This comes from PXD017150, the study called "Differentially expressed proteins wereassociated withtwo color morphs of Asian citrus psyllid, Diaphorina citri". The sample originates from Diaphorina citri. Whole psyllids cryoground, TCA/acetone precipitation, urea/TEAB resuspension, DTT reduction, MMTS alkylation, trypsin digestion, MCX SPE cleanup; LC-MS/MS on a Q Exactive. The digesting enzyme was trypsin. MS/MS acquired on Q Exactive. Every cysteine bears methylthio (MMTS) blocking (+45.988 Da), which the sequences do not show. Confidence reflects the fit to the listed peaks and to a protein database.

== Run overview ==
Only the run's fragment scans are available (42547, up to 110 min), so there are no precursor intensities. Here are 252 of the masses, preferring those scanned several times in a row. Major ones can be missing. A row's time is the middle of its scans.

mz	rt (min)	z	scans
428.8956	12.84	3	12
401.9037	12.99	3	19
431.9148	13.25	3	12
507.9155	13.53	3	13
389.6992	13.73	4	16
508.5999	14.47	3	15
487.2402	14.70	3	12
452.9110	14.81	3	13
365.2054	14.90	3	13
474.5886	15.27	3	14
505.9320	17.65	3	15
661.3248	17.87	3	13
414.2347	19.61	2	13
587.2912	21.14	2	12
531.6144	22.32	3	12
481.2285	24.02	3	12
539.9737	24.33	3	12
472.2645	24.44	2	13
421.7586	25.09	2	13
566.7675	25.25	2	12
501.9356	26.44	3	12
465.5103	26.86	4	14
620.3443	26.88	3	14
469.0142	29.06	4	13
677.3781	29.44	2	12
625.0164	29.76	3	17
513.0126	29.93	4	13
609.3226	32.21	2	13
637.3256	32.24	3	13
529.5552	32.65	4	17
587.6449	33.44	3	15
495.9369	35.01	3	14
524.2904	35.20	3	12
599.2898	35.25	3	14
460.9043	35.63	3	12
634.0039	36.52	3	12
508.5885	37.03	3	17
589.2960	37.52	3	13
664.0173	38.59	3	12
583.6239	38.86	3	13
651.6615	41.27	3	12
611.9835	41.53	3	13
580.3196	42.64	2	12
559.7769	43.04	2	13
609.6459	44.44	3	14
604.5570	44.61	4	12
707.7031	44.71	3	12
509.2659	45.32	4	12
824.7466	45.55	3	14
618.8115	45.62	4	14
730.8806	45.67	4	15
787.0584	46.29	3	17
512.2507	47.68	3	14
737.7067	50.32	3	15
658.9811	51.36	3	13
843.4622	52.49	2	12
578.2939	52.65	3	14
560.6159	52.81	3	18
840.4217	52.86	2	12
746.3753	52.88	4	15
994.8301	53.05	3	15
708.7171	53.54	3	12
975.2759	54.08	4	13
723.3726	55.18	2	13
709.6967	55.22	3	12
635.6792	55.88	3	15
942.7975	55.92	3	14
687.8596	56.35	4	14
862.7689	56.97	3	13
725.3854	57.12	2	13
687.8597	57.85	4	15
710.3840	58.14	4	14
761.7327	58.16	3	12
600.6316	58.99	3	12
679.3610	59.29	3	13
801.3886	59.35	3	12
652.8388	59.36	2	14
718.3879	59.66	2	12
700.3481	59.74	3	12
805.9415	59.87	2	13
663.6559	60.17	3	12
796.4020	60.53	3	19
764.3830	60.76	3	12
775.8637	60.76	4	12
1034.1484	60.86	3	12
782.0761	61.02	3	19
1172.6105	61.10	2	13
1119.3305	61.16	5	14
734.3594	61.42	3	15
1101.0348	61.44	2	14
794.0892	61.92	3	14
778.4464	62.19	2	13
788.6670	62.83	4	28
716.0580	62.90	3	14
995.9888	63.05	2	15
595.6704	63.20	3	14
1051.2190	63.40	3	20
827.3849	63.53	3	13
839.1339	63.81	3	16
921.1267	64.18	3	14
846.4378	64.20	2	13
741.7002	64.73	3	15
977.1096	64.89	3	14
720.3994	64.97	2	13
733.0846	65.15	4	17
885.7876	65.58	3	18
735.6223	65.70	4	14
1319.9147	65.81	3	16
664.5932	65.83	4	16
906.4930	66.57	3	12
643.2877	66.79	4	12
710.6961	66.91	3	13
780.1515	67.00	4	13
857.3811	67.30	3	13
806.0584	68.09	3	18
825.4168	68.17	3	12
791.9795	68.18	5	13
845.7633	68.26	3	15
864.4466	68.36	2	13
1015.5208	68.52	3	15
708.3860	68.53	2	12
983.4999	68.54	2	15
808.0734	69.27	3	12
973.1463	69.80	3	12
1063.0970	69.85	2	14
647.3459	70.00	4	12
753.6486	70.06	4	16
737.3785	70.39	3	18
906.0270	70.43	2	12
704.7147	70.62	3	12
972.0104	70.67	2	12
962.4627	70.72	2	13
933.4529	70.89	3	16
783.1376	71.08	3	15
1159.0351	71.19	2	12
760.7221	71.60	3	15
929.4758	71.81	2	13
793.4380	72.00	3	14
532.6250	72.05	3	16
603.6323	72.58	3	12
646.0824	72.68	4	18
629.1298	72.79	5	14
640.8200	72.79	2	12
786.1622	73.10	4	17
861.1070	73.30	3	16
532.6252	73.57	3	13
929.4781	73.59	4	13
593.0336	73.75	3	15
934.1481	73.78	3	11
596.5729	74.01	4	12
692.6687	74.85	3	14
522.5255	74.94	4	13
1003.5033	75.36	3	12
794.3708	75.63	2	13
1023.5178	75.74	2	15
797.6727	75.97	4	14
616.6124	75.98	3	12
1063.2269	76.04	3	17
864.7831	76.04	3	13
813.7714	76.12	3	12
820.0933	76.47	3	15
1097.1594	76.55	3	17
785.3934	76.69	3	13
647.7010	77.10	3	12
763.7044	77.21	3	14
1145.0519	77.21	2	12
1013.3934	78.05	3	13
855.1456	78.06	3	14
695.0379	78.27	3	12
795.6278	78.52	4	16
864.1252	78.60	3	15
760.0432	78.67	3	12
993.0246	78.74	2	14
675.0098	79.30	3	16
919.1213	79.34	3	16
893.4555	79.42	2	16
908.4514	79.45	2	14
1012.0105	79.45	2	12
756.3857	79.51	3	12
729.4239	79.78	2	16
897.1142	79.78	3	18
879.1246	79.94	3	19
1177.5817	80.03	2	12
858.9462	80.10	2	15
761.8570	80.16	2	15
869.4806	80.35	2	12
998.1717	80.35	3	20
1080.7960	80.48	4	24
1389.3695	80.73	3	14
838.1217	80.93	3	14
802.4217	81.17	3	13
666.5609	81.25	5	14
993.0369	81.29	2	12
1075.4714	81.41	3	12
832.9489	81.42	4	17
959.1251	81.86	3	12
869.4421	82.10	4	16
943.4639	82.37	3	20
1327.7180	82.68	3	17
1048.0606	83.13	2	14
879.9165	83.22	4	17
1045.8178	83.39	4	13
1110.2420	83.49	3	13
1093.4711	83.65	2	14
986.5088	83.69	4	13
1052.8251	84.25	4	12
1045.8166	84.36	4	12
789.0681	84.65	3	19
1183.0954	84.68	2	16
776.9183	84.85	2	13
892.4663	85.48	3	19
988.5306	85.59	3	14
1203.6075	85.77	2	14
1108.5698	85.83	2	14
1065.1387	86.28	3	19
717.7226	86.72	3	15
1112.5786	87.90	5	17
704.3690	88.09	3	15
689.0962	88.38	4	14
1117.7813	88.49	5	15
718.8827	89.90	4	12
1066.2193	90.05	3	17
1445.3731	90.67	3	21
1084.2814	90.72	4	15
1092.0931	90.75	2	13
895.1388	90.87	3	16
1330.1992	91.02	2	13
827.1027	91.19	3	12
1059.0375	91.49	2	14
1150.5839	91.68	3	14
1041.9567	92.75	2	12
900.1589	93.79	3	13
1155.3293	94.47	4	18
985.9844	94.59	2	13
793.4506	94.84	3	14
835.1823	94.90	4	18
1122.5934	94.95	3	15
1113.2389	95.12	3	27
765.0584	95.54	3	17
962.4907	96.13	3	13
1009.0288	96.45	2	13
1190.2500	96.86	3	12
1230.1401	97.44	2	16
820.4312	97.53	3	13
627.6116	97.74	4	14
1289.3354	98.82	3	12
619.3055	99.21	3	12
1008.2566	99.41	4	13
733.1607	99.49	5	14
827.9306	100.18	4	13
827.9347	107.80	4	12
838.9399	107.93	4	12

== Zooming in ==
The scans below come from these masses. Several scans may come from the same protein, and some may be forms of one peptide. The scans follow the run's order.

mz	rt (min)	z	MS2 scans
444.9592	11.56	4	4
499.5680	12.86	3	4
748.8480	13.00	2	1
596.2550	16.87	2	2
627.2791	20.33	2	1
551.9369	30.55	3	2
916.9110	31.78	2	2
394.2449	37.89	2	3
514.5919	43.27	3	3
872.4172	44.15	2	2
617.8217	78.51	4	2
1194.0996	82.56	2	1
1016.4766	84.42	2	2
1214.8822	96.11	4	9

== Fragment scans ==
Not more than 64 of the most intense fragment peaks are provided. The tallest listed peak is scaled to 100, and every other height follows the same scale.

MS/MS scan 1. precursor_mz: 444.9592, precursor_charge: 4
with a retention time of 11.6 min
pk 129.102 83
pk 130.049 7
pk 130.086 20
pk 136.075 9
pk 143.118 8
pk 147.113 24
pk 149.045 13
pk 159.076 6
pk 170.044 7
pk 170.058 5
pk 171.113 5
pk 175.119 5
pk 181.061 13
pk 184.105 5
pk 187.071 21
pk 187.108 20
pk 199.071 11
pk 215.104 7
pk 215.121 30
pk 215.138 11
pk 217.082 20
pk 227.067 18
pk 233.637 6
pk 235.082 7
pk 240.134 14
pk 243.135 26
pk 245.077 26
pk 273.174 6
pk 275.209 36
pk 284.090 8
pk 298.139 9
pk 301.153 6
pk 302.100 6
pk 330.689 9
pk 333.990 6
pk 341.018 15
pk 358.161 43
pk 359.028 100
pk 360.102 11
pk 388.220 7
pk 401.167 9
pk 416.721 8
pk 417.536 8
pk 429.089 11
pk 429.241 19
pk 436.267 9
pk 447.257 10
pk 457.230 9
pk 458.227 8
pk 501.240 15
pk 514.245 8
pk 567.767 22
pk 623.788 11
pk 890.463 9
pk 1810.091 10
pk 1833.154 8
Plausible peptides:
1. IEDVGEDEDAEKGDKK | 99%
Peak labels: 147.113 -> y1; 275.209 -> y2; 447.257 -> y4; 388.220 -> y7++; 890.463 -> y8; 567.767 -> y10++; 243.135 -> b2; 358.161 -> b3; 457.230 -> b4; 514.245 -> b5; 129.102 -> y1-H2O; 130.086 -> y1-NH3; 187.108 -> y3-NH3++; 429.241 -> y4-H2O; 215.138 -> a2; 284.090 -> GED-H2O internal; 301.153 -> KGD internal; 302.100 -> GED internal; 360.102 -> DED internal; 401.167 -> EDVG internal

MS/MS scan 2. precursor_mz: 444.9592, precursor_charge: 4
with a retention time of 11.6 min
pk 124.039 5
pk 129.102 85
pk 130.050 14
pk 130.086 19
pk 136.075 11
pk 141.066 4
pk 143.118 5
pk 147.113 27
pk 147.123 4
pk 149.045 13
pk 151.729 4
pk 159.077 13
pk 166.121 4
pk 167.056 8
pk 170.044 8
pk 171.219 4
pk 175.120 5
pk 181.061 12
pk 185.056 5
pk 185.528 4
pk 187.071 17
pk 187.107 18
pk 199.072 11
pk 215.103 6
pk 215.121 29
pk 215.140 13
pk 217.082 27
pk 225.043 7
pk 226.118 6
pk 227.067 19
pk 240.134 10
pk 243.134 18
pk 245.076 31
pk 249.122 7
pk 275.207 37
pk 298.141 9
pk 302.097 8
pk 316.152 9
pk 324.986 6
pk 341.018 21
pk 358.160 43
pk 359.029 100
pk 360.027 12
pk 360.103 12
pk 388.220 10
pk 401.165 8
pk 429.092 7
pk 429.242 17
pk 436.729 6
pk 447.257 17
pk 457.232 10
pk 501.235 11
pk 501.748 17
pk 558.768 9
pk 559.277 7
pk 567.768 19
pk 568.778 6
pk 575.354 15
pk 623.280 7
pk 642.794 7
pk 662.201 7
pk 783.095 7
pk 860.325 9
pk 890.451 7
The same precursor as scan 1 and at about the same time. The peaks in common include scan 1's b3, b4, y1, y2, y4, y7++, y8 and y10++.
Plausible peptides:
1. IEDVGEDEDAEKGDKK | 99%
Peak labels: 147.113 -> y1; 275.207 -> y2; 447.257 -> y4; 575.354 -> y5; 388.220 -> y7++; 890.451 -> y8; 567.768 -> y10++; 243.134 -> b2; 358.160 -> b3; 457.232 -> b4; 129.102 -> y1-H2O; 130.086 -> y1-NH3; 187.107 -> y3-NH3++; 429.242 -> y4-H2O; 436.729 -> y8-H2O++; 558.768 -> y10-H2O++; 623.280 -> y11-H2O++; 215.140 -> a2; 302.097 -> GED internal; 360.103 -> DED internal; 401.165 -> EDVG internal

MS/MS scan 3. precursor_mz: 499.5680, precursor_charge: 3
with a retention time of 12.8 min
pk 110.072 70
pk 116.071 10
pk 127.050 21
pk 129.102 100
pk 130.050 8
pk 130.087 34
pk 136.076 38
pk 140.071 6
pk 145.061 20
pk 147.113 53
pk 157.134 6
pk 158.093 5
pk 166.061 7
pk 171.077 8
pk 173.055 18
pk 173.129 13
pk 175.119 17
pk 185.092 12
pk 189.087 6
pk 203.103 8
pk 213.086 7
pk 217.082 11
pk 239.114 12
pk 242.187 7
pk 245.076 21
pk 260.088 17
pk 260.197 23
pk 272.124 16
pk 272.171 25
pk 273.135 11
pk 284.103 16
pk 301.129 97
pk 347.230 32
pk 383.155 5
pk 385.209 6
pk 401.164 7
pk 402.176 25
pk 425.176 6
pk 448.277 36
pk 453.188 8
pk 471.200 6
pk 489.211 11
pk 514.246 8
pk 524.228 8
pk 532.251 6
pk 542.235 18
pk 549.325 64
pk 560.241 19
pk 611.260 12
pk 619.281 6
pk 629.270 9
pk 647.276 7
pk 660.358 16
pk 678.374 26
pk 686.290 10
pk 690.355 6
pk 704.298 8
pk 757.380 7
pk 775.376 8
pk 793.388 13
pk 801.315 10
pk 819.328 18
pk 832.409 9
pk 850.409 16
Plausible peptides:
1. YHTSASGDETTSLK | 99%
Peak labels: 147.113 -> y1; 260.197 -> y2; 347.230 -> y3; 448.277 -> y4; 549.325 -> y5; 678.374 -> y6; 793.388 -> y7; 850.409 -> y8; 301.129 -> b2; 402.176 -> b3; 489.211 -> b4; 560.241 -> b5; 647.276 -> b6; 704.298 -> b7; 819.328 -> b8; 129.102 -> y1-H2O; 130.087 -> y1-NH3; 242.187 -> y2-H2O; 660.358 -> y6-H2O; 775.376 -> y7-H2O; 832.409 -> y8-H2O; 471.200 -> b4-H2O; 542.235 -> b5-H2O; 629.270 -> b6-H2O; 686.290 -> b7-H2O; 801.315 -> b8-H2O; 401.164 -> b8-H2O++; 273.135 -> a2; 532.251 -> a5; 619.281 -> a6; 127.050 -> SG-H2O internal; 145.061 -> SG internal; 171.077 -> TS-H2O internal; 173.055 -> GD internal; 185.092 -> TT-H2O internal; 189.087 -> TS internal; 203.103 -> TT internal; 217.082 -> DE-CO internal; 239.114 -> HT internal; 245.076 -> DE internal; 260.088 -> SGD internal; 110.072 -> immonium H; 136.076 -> immonium Y

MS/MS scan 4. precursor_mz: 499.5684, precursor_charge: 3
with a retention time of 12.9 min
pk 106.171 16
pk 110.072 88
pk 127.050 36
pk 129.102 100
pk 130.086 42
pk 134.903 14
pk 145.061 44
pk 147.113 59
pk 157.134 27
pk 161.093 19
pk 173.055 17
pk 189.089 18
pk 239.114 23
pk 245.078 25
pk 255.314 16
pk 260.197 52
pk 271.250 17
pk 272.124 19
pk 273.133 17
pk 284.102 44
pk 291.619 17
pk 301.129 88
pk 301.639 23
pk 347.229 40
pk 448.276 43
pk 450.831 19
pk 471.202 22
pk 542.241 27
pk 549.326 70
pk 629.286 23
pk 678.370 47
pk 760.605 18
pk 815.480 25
The same precursor as scan 3 and at about the same time. Shared peaks include scan 3's b2, y1, y2, y3, y4, y5 and y6.
Plausible peptides:
1. YHTSASGDETTSLK | 99%
Peak labels: 147.113 -> y1; 260.197 -> y2; 347.229 -> y3; 448.276 -> y4; 549.326 -> y5; 678.370 -> y6; 301.129 -> b2; 129.102 -> y1-H2O; 130.086 -> y1-NH3; 471.202 -> b4-H2O; 542.241 -> b5-H2O; 273.133 -> a2; 127.050 -> SG-H2O internal; 145.061 -> SG internal; 161.093 -> TS-CO internal; 173.055 -> GD internal; 189.089 -> TS internal; 239.114 -> HT internal; 245.078 -> DE internal; 110.072 -> immonium H

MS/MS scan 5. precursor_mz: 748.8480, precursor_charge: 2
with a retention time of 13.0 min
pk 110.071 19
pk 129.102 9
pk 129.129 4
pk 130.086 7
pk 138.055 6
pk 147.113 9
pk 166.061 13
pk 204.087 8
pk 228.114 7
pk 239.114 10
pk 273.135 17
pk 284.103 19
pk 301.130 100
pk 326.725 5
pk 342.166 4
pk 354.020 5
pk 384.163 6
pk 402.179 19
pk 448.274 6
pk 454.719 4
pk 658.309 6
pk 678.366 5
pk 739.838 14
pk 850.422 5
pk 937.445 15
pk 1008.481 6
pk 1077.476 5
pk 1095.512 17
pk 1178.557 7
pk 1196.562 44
Same neutral mass as scan 3, at another charge and at about the same time. Shared peaks include scan 3's b2, b3, y1, y4, y6 and y8.
Plausible peptides:
1. YHTSASGDETTSLK | 99%
Peak labels: 147.113 -> y1; 448.274 -> y4; 678.366 -> y6; 850.422 -> y8; 937.445 -> y9; 1008.481 -> y10; 1095.512 -> y11; 1196.562 -> y12; 301.130 -> b2; 402.179 -> b3; 129.102 -> y1-H2O; 130.086 -> y1-NH3; 1178.557 -> y12-H2O; 658.309 -> y13-H2O++; 384.163 -> b3-H2O; 273.135 -> a2; 739.838 -> precursor-H2O++; 239.114 -> HT internal; 110.071 -> immonium H

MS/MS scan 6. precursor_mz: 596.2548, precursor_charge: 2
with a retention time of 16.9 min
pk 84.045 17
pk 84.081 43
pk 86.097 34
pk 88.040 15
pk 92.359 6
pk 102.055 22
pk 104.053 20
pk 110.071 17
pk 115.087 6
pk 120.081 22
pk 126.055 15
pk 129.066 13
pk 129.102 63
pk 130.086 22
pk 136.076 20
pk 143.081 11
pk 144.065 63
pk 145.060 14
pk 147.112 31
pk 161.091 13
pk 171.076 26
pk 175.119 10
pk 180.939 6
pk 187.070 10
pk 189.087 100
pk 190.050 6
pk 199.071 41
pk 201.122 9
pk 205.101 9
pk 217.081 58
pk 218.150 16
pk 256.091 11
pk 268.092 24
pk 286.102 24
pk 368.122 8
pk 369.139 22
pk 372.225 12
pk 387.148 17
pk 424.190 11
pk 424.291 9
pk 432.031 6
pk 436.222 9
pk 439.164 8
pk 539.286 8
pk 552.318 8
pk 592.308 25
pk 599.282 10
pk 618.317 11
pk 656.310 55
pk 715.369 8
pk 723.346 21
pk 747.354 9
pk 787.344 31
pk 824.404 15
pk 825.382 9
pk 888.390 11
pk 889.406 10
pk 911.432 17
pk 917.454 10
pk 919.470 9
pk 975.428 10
Plausible peptides:
1. DTSTMGYM[+15.9949]AAK | 99%
Peak labels: 147.112 -> y1; 218.150 -> y2; 436.222 -> y4; 599.282 -> y5; 656.310 -> y6; 787.344 -> y7; 888.390 -> y8; 975.428 -> y9; 217.081 -> b2; 129.102 -> y1-H2O; 130.086 -> y1-NH3; 201.122 -> y2-NH3; 372.225 -> y4-CH4SO; 592.308 -> y6-CH4SO; 723.346 -> y7-CH4SO; 911.432 -> y9-CH4SO; 199.071 -> b2-H2O; 286.102 -> b3-H2O; 387.148 -> b4-H2O; 88.040 -> a1; 189.087 -> a2; 115.087 -> AA-CO internal; 143.081 -> AA internal; 439.164 -> GYM[+15.9949]A internal; 84.081 -> immonium K-NH3; 104.053 -> immonium M; 136.076 -> immonium Y

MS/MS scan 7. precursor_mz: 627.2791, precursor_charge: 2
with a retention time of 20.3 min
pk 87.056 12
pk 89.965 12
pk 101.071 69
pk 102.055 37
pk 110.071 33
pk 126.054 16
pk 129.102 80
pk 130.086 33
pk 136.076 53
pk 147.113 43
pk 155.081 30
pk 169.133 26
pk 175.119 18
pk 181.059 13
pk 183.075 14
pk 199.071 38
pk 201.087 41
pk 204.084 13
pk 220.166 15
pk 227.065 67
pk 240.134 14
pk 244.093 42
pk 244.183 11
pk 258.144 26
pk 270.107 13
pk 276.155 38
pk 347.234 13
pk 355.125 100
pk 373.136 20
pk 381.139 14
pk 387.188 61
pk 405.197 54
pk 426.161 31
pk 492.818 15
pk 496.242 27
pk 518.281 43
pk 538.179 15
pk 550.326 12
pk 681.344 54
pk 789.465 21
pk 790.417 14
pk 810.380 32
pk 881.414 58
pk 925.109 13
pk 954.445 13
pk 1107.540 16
Plausible peptides:
1. EDQAEYLEEK | 65%
2. EDQAEYIEEK | 35%
Peak labels (best match): 147.113 -> y1; 276.155 -> y2; 405.197 -> y3; 518.281 -> y4; 681.344 -> y5; 810.380 -> y6; 373.136 -> b3; 129.102 -> y1-H2O; 130.086 -> y1-NH3; 258.144 -> y2-H2O; 387.188 -> y3-H2O; 496.242 -> y8-H2O++; 227.065 -> b2-H2O; 355.125 -> b3-H2O; 426.161 -> b4-H2O; 102.055 -> a1; 183.075 -> AE-H2O internal; 201.087 -> AE internal; 244.093 -> DQ internal; 101.071 -> immonium Q; 136.076 -> immonium Y

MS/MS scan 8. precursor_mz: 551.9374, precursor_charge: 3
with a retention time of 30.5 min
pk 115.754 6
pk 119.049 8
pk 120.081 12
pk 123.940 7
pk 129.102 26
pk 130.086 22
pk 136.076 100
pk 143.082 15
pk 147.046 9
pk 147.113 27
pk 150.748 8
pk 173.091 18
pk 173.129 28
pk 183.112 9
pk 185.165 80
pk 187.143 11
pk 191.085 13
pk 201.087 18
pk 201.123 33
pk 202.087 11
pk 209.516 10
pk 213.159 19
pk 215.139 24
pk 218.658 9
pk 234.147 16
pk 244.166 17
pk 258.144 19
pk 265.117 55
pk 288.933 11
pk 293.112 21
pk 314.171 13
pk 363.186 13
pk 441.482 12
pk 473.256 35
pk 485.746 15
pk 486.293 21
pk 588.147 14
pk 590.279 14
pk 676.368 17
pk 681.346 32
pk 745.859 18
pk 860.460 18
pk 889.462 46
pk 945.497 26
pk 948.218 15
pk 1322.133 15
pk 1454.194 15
Plausible peptides:
1. YESLTDPSRLESEK | 90%
Peak labels: 147.113 -> y1; 363.186 -> y3; 945.497 -> y8; 473.256 -> y8++; 681.346 -> y12++; 293.112 -> b2; 129.102 -> y1-H2O; 130.086 -> y1-NH3; 258.144 -> y2-H2O; 173.091 -> y3-H2O++; 265.117 -> a2; 136.076 -> immonium Y

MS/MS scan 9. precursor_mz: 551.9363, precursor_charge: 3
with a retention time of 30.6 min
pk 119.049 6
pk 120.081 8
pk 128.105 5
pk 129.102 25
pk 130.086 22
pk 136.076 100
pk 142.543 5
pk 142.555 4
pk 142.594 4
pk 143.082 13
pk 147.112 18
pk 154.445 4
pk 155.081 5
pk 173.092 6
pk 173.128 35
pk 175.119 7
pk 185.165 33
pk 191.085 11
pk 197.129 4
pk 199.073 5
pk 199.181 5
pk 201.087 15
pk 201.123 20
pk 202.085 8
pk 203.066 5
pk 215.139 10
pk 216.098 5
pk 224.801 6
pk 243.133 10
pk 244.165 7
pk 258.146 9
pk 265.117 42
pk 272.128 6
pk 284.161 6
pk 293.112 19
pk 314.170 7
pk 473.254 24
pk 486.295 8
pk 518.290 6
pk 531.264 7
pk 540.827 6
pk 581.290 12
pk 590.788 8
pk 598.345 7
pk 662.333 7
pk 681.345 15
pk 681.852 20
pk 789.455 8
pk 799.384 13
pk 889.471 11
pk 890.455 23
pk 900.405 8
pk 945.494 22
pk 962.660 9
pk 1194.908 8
The same precursor as scan 8 and at about the same time. The peaks in common include scan 8's b2, y1, y8, y8++ and y12++.
Plausible peptides:
1. YESLTDPSRLESEK | 90%
Peak labels: 147.112 -> y1; 945.494 -> y8; 473.254 -> y8++; 581.290 -> y10++; 681.345 -> y12++; 293.112 -> b2; 129.102 -> y1-H2O; 130.086 -> y1-NH3; 258.146 -> y2-H2O; 173.092 -> y3-H2O++; 265.117 -> a2; 173.128 -> SL-CO internal; 197.129 -> LT-H2O internal; 201.123 -> SL internal; 215.139 -> LT internal; 243.133 -> LE internal; 136.076 -> immonium Y; 681.852 -> y12++ 13C

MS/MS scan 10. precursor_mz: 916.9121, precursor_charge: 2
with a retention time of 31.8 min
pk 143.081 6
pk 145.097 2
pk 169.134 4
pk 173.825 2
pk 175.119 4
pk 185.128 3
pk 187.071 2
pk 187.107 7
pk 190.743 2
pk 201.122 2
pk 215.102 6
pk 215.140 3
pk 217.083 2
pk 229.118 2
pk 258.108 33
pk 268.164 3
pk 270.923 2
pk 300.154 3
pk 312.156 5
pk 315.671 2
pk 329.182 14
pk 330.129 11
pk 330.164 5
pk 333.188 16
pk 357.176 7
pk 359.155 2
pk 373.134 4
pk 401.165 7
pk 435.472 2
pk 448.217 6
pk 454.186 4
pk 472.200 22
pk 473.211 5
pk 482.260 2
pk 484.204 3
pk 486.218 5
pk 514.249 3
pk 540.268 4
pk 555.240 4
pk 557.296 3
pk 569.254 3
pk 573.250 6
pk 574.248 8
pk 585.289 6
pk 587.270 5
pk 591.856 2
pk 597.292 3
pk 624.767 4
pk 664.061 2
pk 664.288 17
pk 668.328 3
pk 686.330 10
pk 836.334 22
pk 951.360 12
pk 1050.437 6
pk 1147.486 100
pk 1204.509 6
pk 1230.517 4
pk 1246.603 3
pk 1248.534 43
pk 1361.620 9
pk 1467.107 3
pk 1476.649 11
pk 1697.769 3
Plausible peptides:
1. AADVDITPVDGDSEDASR | 99%
Peak labels: 175.119 -> y1; 333.188 -> y3; 448.217 -> y4; 664.288 -> y6; 836.334 -> y8; 951.360 -> y9; 1050.437 -> y10; 1147.486 -> y11; 574.248 -> y11++; 1248.534 -> y12; 624.767 -> y12++; 1361.620 -> y13; 1476.649 -> y14; 143.081 -> b2; 258.108 -> b3; 357.176 -> b4; 472.200 -> b5; 585.289 -> b6; 686.330 -> b7; 1230.517 -> y12-H2O; 454.186 -> b5-H2O; 668.328 -> b7-H2O; 329.182 -> a4; 557.296 -> a6; 187.071 -> AD internal; 187.107 -> DV-CO internal; 201.122 -> DI-CO internal; 215.102 -> DV internal; 215.140 -> IT internal; 217.083 -> SE internal; 229.118 -> DI internal; 312.156 -> PVD internal; 330.129 -> DVD internal; 330.164 -> DIT internal; 401.165 -> ADVD internal; 484.204 -> PVDGD internal

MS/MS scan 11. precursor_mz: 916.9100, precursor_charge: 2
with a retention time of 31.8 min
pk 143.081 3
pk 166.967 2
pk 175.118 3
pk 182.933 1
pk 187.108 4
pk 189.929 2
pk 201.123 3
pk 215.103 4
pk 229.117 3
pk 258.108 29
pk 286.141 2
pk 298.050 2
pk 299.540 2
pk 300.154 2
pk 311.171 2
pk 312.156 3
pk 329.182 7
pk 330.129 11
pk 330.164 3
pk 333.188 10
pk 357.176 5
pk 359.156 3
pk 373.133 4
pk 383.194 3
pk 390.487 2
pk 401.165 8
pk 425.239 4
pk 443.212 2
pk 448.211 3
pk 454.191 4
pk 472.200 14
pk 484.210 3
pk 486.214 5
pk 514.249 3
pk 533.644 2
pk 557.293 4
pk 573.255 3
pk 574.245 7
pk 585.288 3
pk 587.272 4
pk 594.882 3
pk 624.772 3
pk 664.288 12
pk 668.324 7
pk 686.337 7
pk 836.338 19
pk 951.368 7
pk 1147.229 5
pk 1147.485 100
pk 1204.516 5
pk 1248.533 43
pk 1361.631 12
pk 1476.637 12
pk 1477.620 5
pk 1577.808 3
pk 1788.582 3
Same precursor as scan 10 and at about the same time. The peaks in common include scan 10's y6, y8, y9, y11, y11++, y12, y12++ and y14.
Plausible peptides:
1. AADVDITPVDGDSEDASR | 99%
Peak labels: 175.118 -> y1; 333.188 -> y3; 448.211 -> y4; 664.288 -> y6; 836.338 -> y8; 951.368 -> y9; 1147.485 -> y11; 574.245 -> y11++; 1248.533 -> y12; 624.772 -> y12++; 1476.637 -> y14; 143.081 -> b2; 258.108 -> b3; 357.176 -> b4; 472.200 -> b5; 585.288 -> b6; 686.337 -> b7; 454.191 -> b5-H2O; 668.324 -> b7-H2O; 329.182 -> a4; 557.293 -> a6; 187.108 -> DV-CO internal; 201.123 -> DI-CO internal; 215.103 -> DV internal; 229.117 -> DI internal; 286.141 -> ADV internal; 312.156 -> PVD internal; 330.129 -> DVD internal; 330.164 -> DIT internal; 401.165 -> ADVD internal; 443.212 -> DVDI internal

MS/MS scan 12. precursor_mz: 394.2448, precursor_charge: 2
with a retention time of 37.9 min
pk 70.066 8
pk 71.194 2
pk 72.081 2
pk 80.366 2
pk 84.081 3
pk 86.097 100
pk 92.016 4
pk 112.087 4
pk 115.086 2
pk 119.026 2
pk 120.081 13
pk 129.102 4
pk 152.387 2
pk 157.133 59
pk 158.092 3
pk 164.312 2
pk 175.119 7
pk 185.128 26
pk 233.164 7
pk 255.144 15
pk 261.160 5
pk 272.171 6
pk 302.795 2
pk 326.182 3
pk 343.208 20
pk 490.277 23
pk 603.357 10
Plausible peptides:
1. ALLFAPR | 99%
Peak labels: 175.119 -> y1; 272.171 -> y2; 343.208 -> y3; 490.277 -> y4; 603.357 -> y5; 185.128 -> b2; 158.092 -> y1-NH3; 255.144 -> y2-NH3; 326.182 -> y3-NH3; 157.133 -> a2; 233.164 -> LF-CO internal; 261.160 -> LF internal; 70.066 -> immonium P; 86.097 -> immonium L/I; 112.087 -> immonium R-NH3; 120.081 -> immonium F

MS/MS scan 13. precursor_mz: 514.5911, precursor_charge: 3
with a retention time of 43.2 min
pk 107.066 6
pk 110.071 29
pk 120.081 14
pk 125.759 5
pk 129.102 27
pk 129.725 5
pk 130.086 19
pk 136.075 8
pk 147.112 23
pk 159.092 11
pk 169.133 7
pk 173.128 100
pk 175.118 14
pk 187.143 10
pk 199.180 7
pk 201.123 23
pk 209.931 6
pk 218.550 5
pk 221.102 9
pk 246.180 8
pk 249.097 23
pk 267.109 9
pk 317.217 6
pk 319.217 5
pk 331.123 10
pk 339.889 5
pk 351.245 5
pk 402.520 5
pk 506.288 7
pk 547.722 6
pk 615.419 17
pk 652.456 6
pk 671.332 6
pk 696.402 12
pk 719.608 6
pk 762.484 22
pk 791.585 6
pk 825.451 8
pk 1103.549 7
Plausible peptides: unknown

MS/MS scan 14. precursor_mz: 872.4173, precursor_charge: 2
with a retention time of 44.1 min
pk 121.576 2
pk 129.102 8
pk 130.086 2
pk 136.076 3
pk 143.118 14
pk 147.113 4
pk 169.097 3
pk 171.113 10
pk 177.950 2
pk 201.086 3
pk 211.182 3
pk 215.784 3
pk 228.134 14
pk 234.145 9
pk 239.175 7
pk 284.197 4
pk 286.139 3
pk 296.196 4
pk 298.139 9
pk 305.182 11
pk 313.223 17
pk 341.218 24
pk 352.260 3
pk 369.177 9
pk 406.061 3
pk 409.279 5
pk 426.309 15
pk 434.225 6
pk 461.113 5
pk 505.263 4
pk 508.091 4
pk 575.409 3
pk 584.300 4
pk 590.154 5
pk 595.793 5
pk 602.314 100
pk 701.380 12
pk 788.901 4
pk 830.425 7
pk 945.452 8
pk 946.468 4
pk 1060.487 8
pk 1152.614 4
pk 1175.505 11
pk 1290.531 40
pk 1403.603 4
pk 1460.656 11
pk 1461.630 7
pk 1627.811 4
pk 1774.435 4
Plausible peptides:
1. LGLGIDDDDEVPAEASK | 99%
Peak labels: 147.113 -> y1; 234.145 -> y2; 305.182 -> y3; 434.225 -> y4; 505.263 -> y5; 602.314 -> y6; 701.380 -> y7; 830.425 -> y8; 945.452 -> y9; 1060.487 -> y10; 1175.505 -> y11; 1290.531 -> y12; 171.113 -> b2; 284.197 -> b3; 341.218 -> b4; 129.102 -> y1-H2O; 130.086 -> y1-NH3; 584.300 -> y6-H2O; 143.118 -> a2; 313.223 -> a4; 169.097 -> PA internal; 201.086 -> AE internal; 228.134 -> GLG internal; 286.139 -> GID internal; 298.139 -> PAE internal; 369.177 -> PAEA internal; 461.113 -> DDDD internal

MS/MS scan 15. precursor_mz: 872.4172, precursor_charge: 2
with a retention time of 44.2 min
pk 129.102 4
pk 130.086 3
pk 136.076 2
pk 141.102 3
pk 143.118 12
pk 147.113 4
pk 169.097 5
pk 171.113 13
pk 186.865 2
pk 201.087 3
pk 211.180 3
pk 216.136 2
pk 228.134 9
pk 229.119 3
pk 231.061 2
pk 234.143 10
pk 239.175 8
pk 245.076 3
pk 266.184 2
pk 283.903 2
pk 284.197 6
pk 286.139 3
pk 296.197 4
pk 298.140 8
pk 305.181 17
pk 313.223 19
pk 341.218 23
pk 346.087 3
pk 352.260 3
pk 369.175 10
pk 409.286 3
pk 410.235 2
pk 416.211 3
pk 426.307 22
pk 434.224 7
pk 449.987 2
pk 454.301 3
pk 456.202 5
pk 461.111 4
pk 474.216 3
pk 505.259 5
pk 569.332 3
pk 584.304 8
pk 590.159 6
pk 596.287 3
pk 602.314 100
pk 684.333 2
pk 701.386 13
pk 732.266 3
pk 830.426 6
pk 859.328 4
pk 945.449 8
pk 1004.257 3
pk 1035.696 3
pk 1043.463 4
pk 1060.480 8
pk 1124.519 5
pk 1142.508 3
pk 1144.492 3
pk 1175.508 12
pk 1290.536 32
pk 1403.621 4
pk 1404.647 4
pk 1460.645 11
The same precursor as scan 14 and at about the same time. Recurring here: scan 14's y5, y6, y7, y8, y9, y10, y11 and y12.
Plausible peptides:
1. LGLGIDDDDEVPAEASK | 99%
Peak labels: 147.113 -> y1; 234.143 -> y2; 305.181 -> y3; 434.224 -> y4; 505.259 -> y5; 602.314 -> y6; 701.386 -> y7; 830.426 -> y8; 945.449 -> y9; 1060.480 -> y10; 1175.508 -> y11; 1290.536 -> y12; 1403.621 -> y13; 1460.645 -> y14; 171.113 -> b2; 284.197 -> b3; 341.218 -> b4; 454.301 -> b5; 569.332 -> b6; 1043.463 -> b10; 1142.508 -> b11; 129.102 -> y1-H2O; 130.086 -> y1-NH3; 216.136 -> y2-H2O; 416.211 -> y4-H2O; 584.304 -> y6-H2O; 266.184 -> b3-H2O; 1124.519 -> b11-H2O; 143.118 -> a2; 313.223 -> a4; 426.307 -> a5; 141.102 -> PA-CO internal; 169.097 -> PA internal; 201.087 -> AE internal; 228.134 -> GLG internal; 229.119 -> ID internal; 231.061 -> DD internal; 245.076 -> DE internal; 286.139 -> GID internal; 298.140 -> PAE internal; 346.087 -> DDD internal; 369.175 -> PAEA internal; 461.111 -> DDDD internal

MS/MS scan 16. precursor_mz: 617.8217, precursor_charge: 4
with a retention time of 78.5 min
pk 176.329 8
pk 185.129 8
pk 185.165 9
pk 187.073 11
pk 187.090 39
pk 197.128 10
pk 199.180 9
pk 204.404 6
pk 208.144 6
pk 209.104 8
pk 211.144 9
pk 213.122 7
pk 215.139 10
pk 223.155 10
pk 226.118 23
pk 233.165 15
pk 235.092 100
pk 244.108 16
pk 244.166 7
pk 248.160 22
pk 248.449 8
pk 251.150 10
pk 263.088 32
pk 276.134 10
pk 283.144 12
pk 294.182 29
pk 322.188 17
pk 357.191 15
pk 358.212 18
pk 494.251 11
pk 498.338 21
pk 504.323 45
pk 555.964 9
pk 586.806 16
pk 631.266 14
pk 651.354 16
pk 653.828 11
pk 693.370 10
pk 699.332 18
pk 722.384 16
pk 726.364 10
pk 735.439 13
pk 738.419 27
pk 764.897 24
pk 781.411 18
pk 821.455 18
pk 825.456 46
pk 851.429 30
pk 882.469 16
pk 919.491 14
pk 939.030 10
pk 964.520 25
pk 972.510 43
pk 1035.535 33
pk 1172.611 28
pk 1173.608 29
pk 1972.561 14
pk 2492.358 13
Plausible peptides:
1. GASDDKGPVLGWLHAIEAFQQTK | 90%
Peak labels: 248.160 -> y2; 651.354 -> y5; 722.384 -> y6; 851.429 -> y7; 964.520 -> y8; 1035.535 -> y9; 1172.611 -> y10; 586.806 -> y10++; 764.897 -> y13++; 821.455 -> y14++; 919.491 -> y16++; 631.266 -> b7; 358.212 -> y3-H2O; 322.188 -> LHA internal; 357.191 -> LGW internal; 494.251 -> GWLH internal; 1173.608 -> y10 13C

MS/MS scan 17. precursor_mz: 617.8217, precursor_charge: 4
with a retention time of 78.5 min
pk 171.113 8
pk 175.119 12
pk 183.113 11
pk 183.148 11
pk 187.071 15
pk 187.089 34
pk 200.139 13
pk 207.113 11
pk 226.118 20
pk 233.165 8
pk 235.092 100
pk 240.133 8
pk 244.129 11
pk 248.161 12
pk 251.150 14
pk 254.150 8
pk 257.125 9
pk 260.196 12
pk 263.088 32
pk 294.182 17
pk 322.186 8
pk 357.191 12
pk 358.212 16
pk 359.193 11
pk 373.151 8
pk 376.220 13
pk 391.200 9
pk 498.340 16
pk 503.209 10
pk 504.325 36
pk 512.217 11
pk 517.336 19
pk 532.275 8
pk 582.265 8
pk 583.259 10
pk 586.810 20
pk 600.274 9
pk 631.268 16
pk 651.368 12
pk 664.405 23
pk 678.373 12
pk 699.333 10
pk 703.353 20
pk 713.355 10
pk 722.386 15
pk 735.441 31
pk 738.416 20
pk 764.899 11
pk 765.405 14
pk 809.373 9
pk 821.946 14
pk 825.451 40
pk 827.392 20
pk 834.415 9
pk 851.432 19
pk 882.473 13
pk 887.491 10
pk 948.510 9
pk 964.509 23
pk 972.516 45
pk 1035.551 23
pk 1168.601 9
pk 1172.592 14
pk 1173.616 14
Same precursor as scan 16 and at about the same time. The peaks in common include that scan's b7, y2, y6, y7, y8, y9, y10++ and y13++.
Plausible peptides:
1. GASDDKGPVLGWLHAIEAFQQTK | 90%
Peak labels: 248.161 -> y2; 376.220 -> y3; 722.386 -> y6; 851.432 -> y7; 964.509 -> y8; 1035.551 -> y9; 586.810 -> y10++; 764.899 -> y13++; 631.268 -> b7; 827.392 -> b9; 358.212 -> y3-H2O; 359.193 -> y3-NH3; 244.129 -> y4-NH3++; 809.373 -> b9-H2O; 254.150 -> GPV internal; 322.186 -> LHA internal; 357.191 -> LGW internal; 765.405 -> y13++ 13C

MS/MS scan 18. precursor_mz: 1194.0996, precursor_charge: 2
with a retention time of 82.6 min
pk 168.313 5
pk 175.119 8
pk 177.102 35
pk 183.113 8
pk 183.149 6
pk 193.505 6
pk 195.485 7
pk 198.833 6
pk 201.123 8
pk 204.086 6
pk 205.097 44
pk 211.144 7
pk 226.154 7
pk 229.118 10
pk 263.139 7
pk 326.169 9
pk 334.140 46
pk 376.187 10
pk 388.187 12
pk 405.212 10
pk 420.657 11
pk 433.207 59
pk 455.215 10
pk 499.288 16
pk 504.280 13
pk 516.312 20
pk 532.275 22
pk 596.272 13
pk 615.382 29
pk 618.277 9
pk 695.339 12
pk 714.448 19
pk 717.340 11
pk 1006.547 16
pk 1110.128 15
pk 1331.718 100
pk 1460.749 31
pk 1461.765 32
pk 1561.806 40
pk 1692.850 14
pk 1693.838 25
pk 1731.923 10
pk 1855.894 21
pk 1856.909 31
Plausible peptides:
1. GFEVVYMTEPIDEYVVQQLK | 99%
Peak labels: 516.312 -> y4; 615.382 -> y5; 714.448 -> y6; 1006.547 -> y8; 1331.718 -> y11; 1460.749 -> y12; 1561.806 -> y13; 1692.850 -> y14; 205.097 -> b2; 334.140 -> b3; 433.207 -> b4; 532.275 -> b5; 695.339 -> b6; 499.288 -> y4-NH3; 177.102 -> a2; 405.212 -> a4; 504.280 -> a5; 183.149 -> PI-CO internal; 201.123 -> EV-CO internal; 211.144 -> PI internal; 229.118 -> EV internal; 263.139 -> VY internal; 326.169 -> PID internal; 376.187 -> FEV internal; 455.215 -> EPID internal; 618.277 -> PIDEY internal; 717.340 -> PIDEYV internal; 1461.765 -> y12 13C

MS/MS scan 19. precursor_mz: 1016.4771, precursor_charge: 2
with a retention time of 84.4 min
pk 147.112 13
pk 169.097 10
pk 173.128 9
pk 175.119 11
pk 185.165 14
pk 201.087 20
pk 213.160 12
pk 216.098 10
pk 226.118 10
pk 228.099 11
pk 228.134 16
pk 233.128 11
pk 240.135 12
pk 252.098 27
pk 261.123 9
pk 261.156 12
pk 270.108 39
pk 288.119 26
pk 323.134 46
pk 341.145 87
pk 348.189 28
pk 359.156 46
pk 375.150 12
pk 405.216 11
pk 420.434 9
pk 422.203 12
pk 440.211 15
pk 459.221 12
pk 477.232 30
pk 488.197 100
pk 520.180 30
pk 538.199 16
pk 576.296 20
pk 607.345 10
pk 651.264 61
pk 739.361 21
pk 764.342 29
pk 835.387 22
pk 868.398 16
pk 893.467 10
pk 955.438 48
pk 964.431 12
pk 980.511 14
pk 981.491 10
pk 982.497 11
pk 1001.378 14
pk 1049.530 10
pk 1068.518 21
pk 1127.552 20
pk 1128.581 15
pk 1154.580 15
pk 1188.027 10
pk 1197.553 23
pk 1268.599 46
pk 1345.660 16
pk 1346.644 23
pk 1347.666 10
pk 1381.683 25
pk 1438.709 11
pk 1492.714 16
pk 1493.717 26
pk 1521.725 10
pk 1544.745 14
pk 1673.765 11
Plausible peptides:
1. [+42.0106]-ASSAEYLAEISEYVESNK | 99%
Peak labels: 147.112 -> y1; 261.156 -> y2; 348.189 -> y3; 477.232 -> y4; 576.296 -> y5; 739.361 -> y6; 868.398 -> y7; 955.438 -> y8; 1068.518 -> y9; 1197.553 -> y10; 1268.599 -> y11; 1381.683 -> y12; 1544.745 -> y13; 1673.765 -> y14; 201.087 -> b2; 288.119 -> b3; 359.156 -> b4; 488.197 -> b5; 651.264 -> b6; 764.342 -> b7; 835.387 -> b8; 964.431 -> b9; 459.221 -> y4-H2O; 270.108 -> b3-H2O; 341.145 -> b4-H2O; 375.150 -> SSAE internal

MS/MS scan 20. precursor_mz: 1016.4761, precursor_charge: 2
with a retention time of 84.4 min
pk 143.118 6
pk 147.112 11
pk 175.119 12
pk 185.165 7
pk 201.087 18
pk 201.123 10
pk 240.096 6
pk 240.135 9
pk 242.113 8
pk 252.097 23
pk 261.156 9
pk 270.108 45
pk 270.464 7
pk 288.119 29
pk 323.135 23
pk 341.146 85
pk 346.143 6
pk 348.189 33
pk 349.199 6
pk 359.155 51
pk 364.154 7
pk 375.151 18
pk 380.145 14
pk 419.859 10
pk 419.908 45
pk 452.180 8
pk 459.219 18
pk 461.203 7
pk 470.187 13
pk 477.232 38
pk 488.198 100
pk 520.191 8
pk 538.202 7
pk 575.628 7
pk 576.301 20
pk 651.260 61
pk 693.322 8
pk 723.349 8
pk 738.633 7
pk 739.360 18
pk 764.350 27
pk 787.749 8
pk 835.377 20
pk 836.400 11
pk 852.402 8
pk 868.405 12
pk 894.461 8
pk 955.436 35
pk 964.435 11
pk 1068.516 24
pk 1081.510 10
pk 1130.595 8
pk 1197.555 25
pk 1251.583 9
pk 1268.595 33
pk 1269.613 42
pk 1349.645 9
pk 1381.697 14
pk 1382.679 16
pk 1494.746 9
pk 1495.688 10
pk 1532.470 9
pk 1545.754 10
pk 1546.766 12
Same precursor as scan 19 and at about the same time. The peaks in common include that scan's y5, y6, y7, y8, y9, y10, y11 and y12.
Plausible peptides:
1. [+42.0106]-ASSAEYLAEISEYVESNK | 99%
Peak labels: 147.112 -> y1; 261.156 -> y2; 348.189 -> y3; 477.232 -> y4; 576.301 -> y5; 739.360 -> y6; 868.405 -> y7; 955.436 -> y8; 1068.516 -> y9; 1197.555 -> y10; 1268.595 -> y11; 1381.697 -> y12; 201.087 -> b2; 288.119 -> b3; 359.155 -> b4; 488.198 -> b5; 651.260 -> b6; 764.350 -> b7; 835.377 -> b8; 964.435 -> b9; 459.219 -> y4-H2O; 1251.583 -> y11-NH3; 270.108 -> b3-H2O; 341.146 -> b4-H2O; 470.187 -> b5-H2O; 201.123 -> IS internal; 375.151 -> SSAE internal; 380.145 -> SEY internal

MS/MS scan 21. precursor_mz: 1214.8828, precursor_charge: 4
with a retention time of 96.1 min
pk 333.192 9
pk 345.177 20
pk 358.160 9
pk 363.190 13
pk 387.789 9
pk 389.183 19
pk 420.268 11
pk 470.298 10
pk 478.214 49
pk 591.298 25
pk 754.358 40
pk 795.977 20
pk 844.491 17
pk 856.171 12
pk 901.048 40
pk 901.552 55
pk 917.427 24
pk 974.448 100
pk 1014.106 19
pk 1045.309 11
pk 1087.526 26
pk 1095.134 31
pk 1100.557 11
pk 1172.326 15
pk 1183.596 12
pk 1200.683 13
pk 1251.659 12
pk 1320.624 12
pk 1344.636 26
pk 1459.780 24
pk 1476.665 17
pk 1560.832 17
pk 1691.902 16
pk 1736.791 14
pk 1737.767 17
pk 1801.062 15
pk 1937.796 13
Plausible peptides: not identified

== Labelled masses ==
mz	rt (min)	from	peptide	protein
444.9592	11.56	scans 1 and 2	IEDVGEDEDAEKGDKK	Heat shock protein 83 (A0A1S3CZA5)
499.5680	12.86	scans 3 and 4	YHTSASGDETTSLK	Heat shock protein 83 (A0A1S3CZA5)
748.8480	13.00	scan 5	YHTSASGDETTSLK	Heat shock protein 83 (A0A1S3CZA5)
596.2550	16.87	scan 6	DTSTMGYM[+15.9949]AAK	Heat shock protein 83 (A0A1S3CZA5)
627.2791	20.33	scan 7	EDQAEYLEEK (I or L uncertain)	Heat shock protein 83 (A0A1S3CZA5)
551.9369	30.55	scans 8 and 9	YESLTDPSRLESEK	a variant or close relative of Heat shock protein 83 (A0A1S3CZA5)
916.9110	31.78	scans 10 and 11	AADVDITPVDGDSEDASR	Heat shock protein 83 (A0A1S3CZA5)
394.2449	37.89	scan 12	ALLFAPR	Heat shock protein 83 (A0A1S3CZA5)
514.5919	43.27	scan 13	unassigned	-
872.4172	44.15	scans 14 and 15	LGLGIDDDDEVPAEASK	Heat shock protein 83 (A0A1S3CZA5)
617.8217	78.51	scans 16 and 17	GASDDKGPVLGWLHAIEAFQQTK	Cytosolic non-specific dipeptidase (A0A1S3DEZ8)
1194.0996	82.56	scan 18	GFEVVYMTEPIDEYVVQQLK	Heat shock protein 83 (A0A1S3CZA5)
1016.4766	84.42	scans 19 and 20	[+42.0106]-ASSAEYLAEISEYVESNK	Cytosolic non-specific dipeptidase (A0A1S3DEZ8)
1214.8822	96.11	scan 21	unassigned	-

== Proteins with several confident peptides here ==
- Scans 1, 2, 3, 4, 5, 6, 7, 8, 9, 10, 11, 12, 14, 15 and 18: 9 peptides of Heat shock protein 83 (LOC103508055, A0A1S3CZA5) or of its close relatives.
- Scans 16, 17, 19 and 20: 2 peptides of Cytosolic non-specific dipeptidase (LOC103517369, A0A1S3DEZ8). These scans cover residues 2-19 and 133-155 of its 240 residues.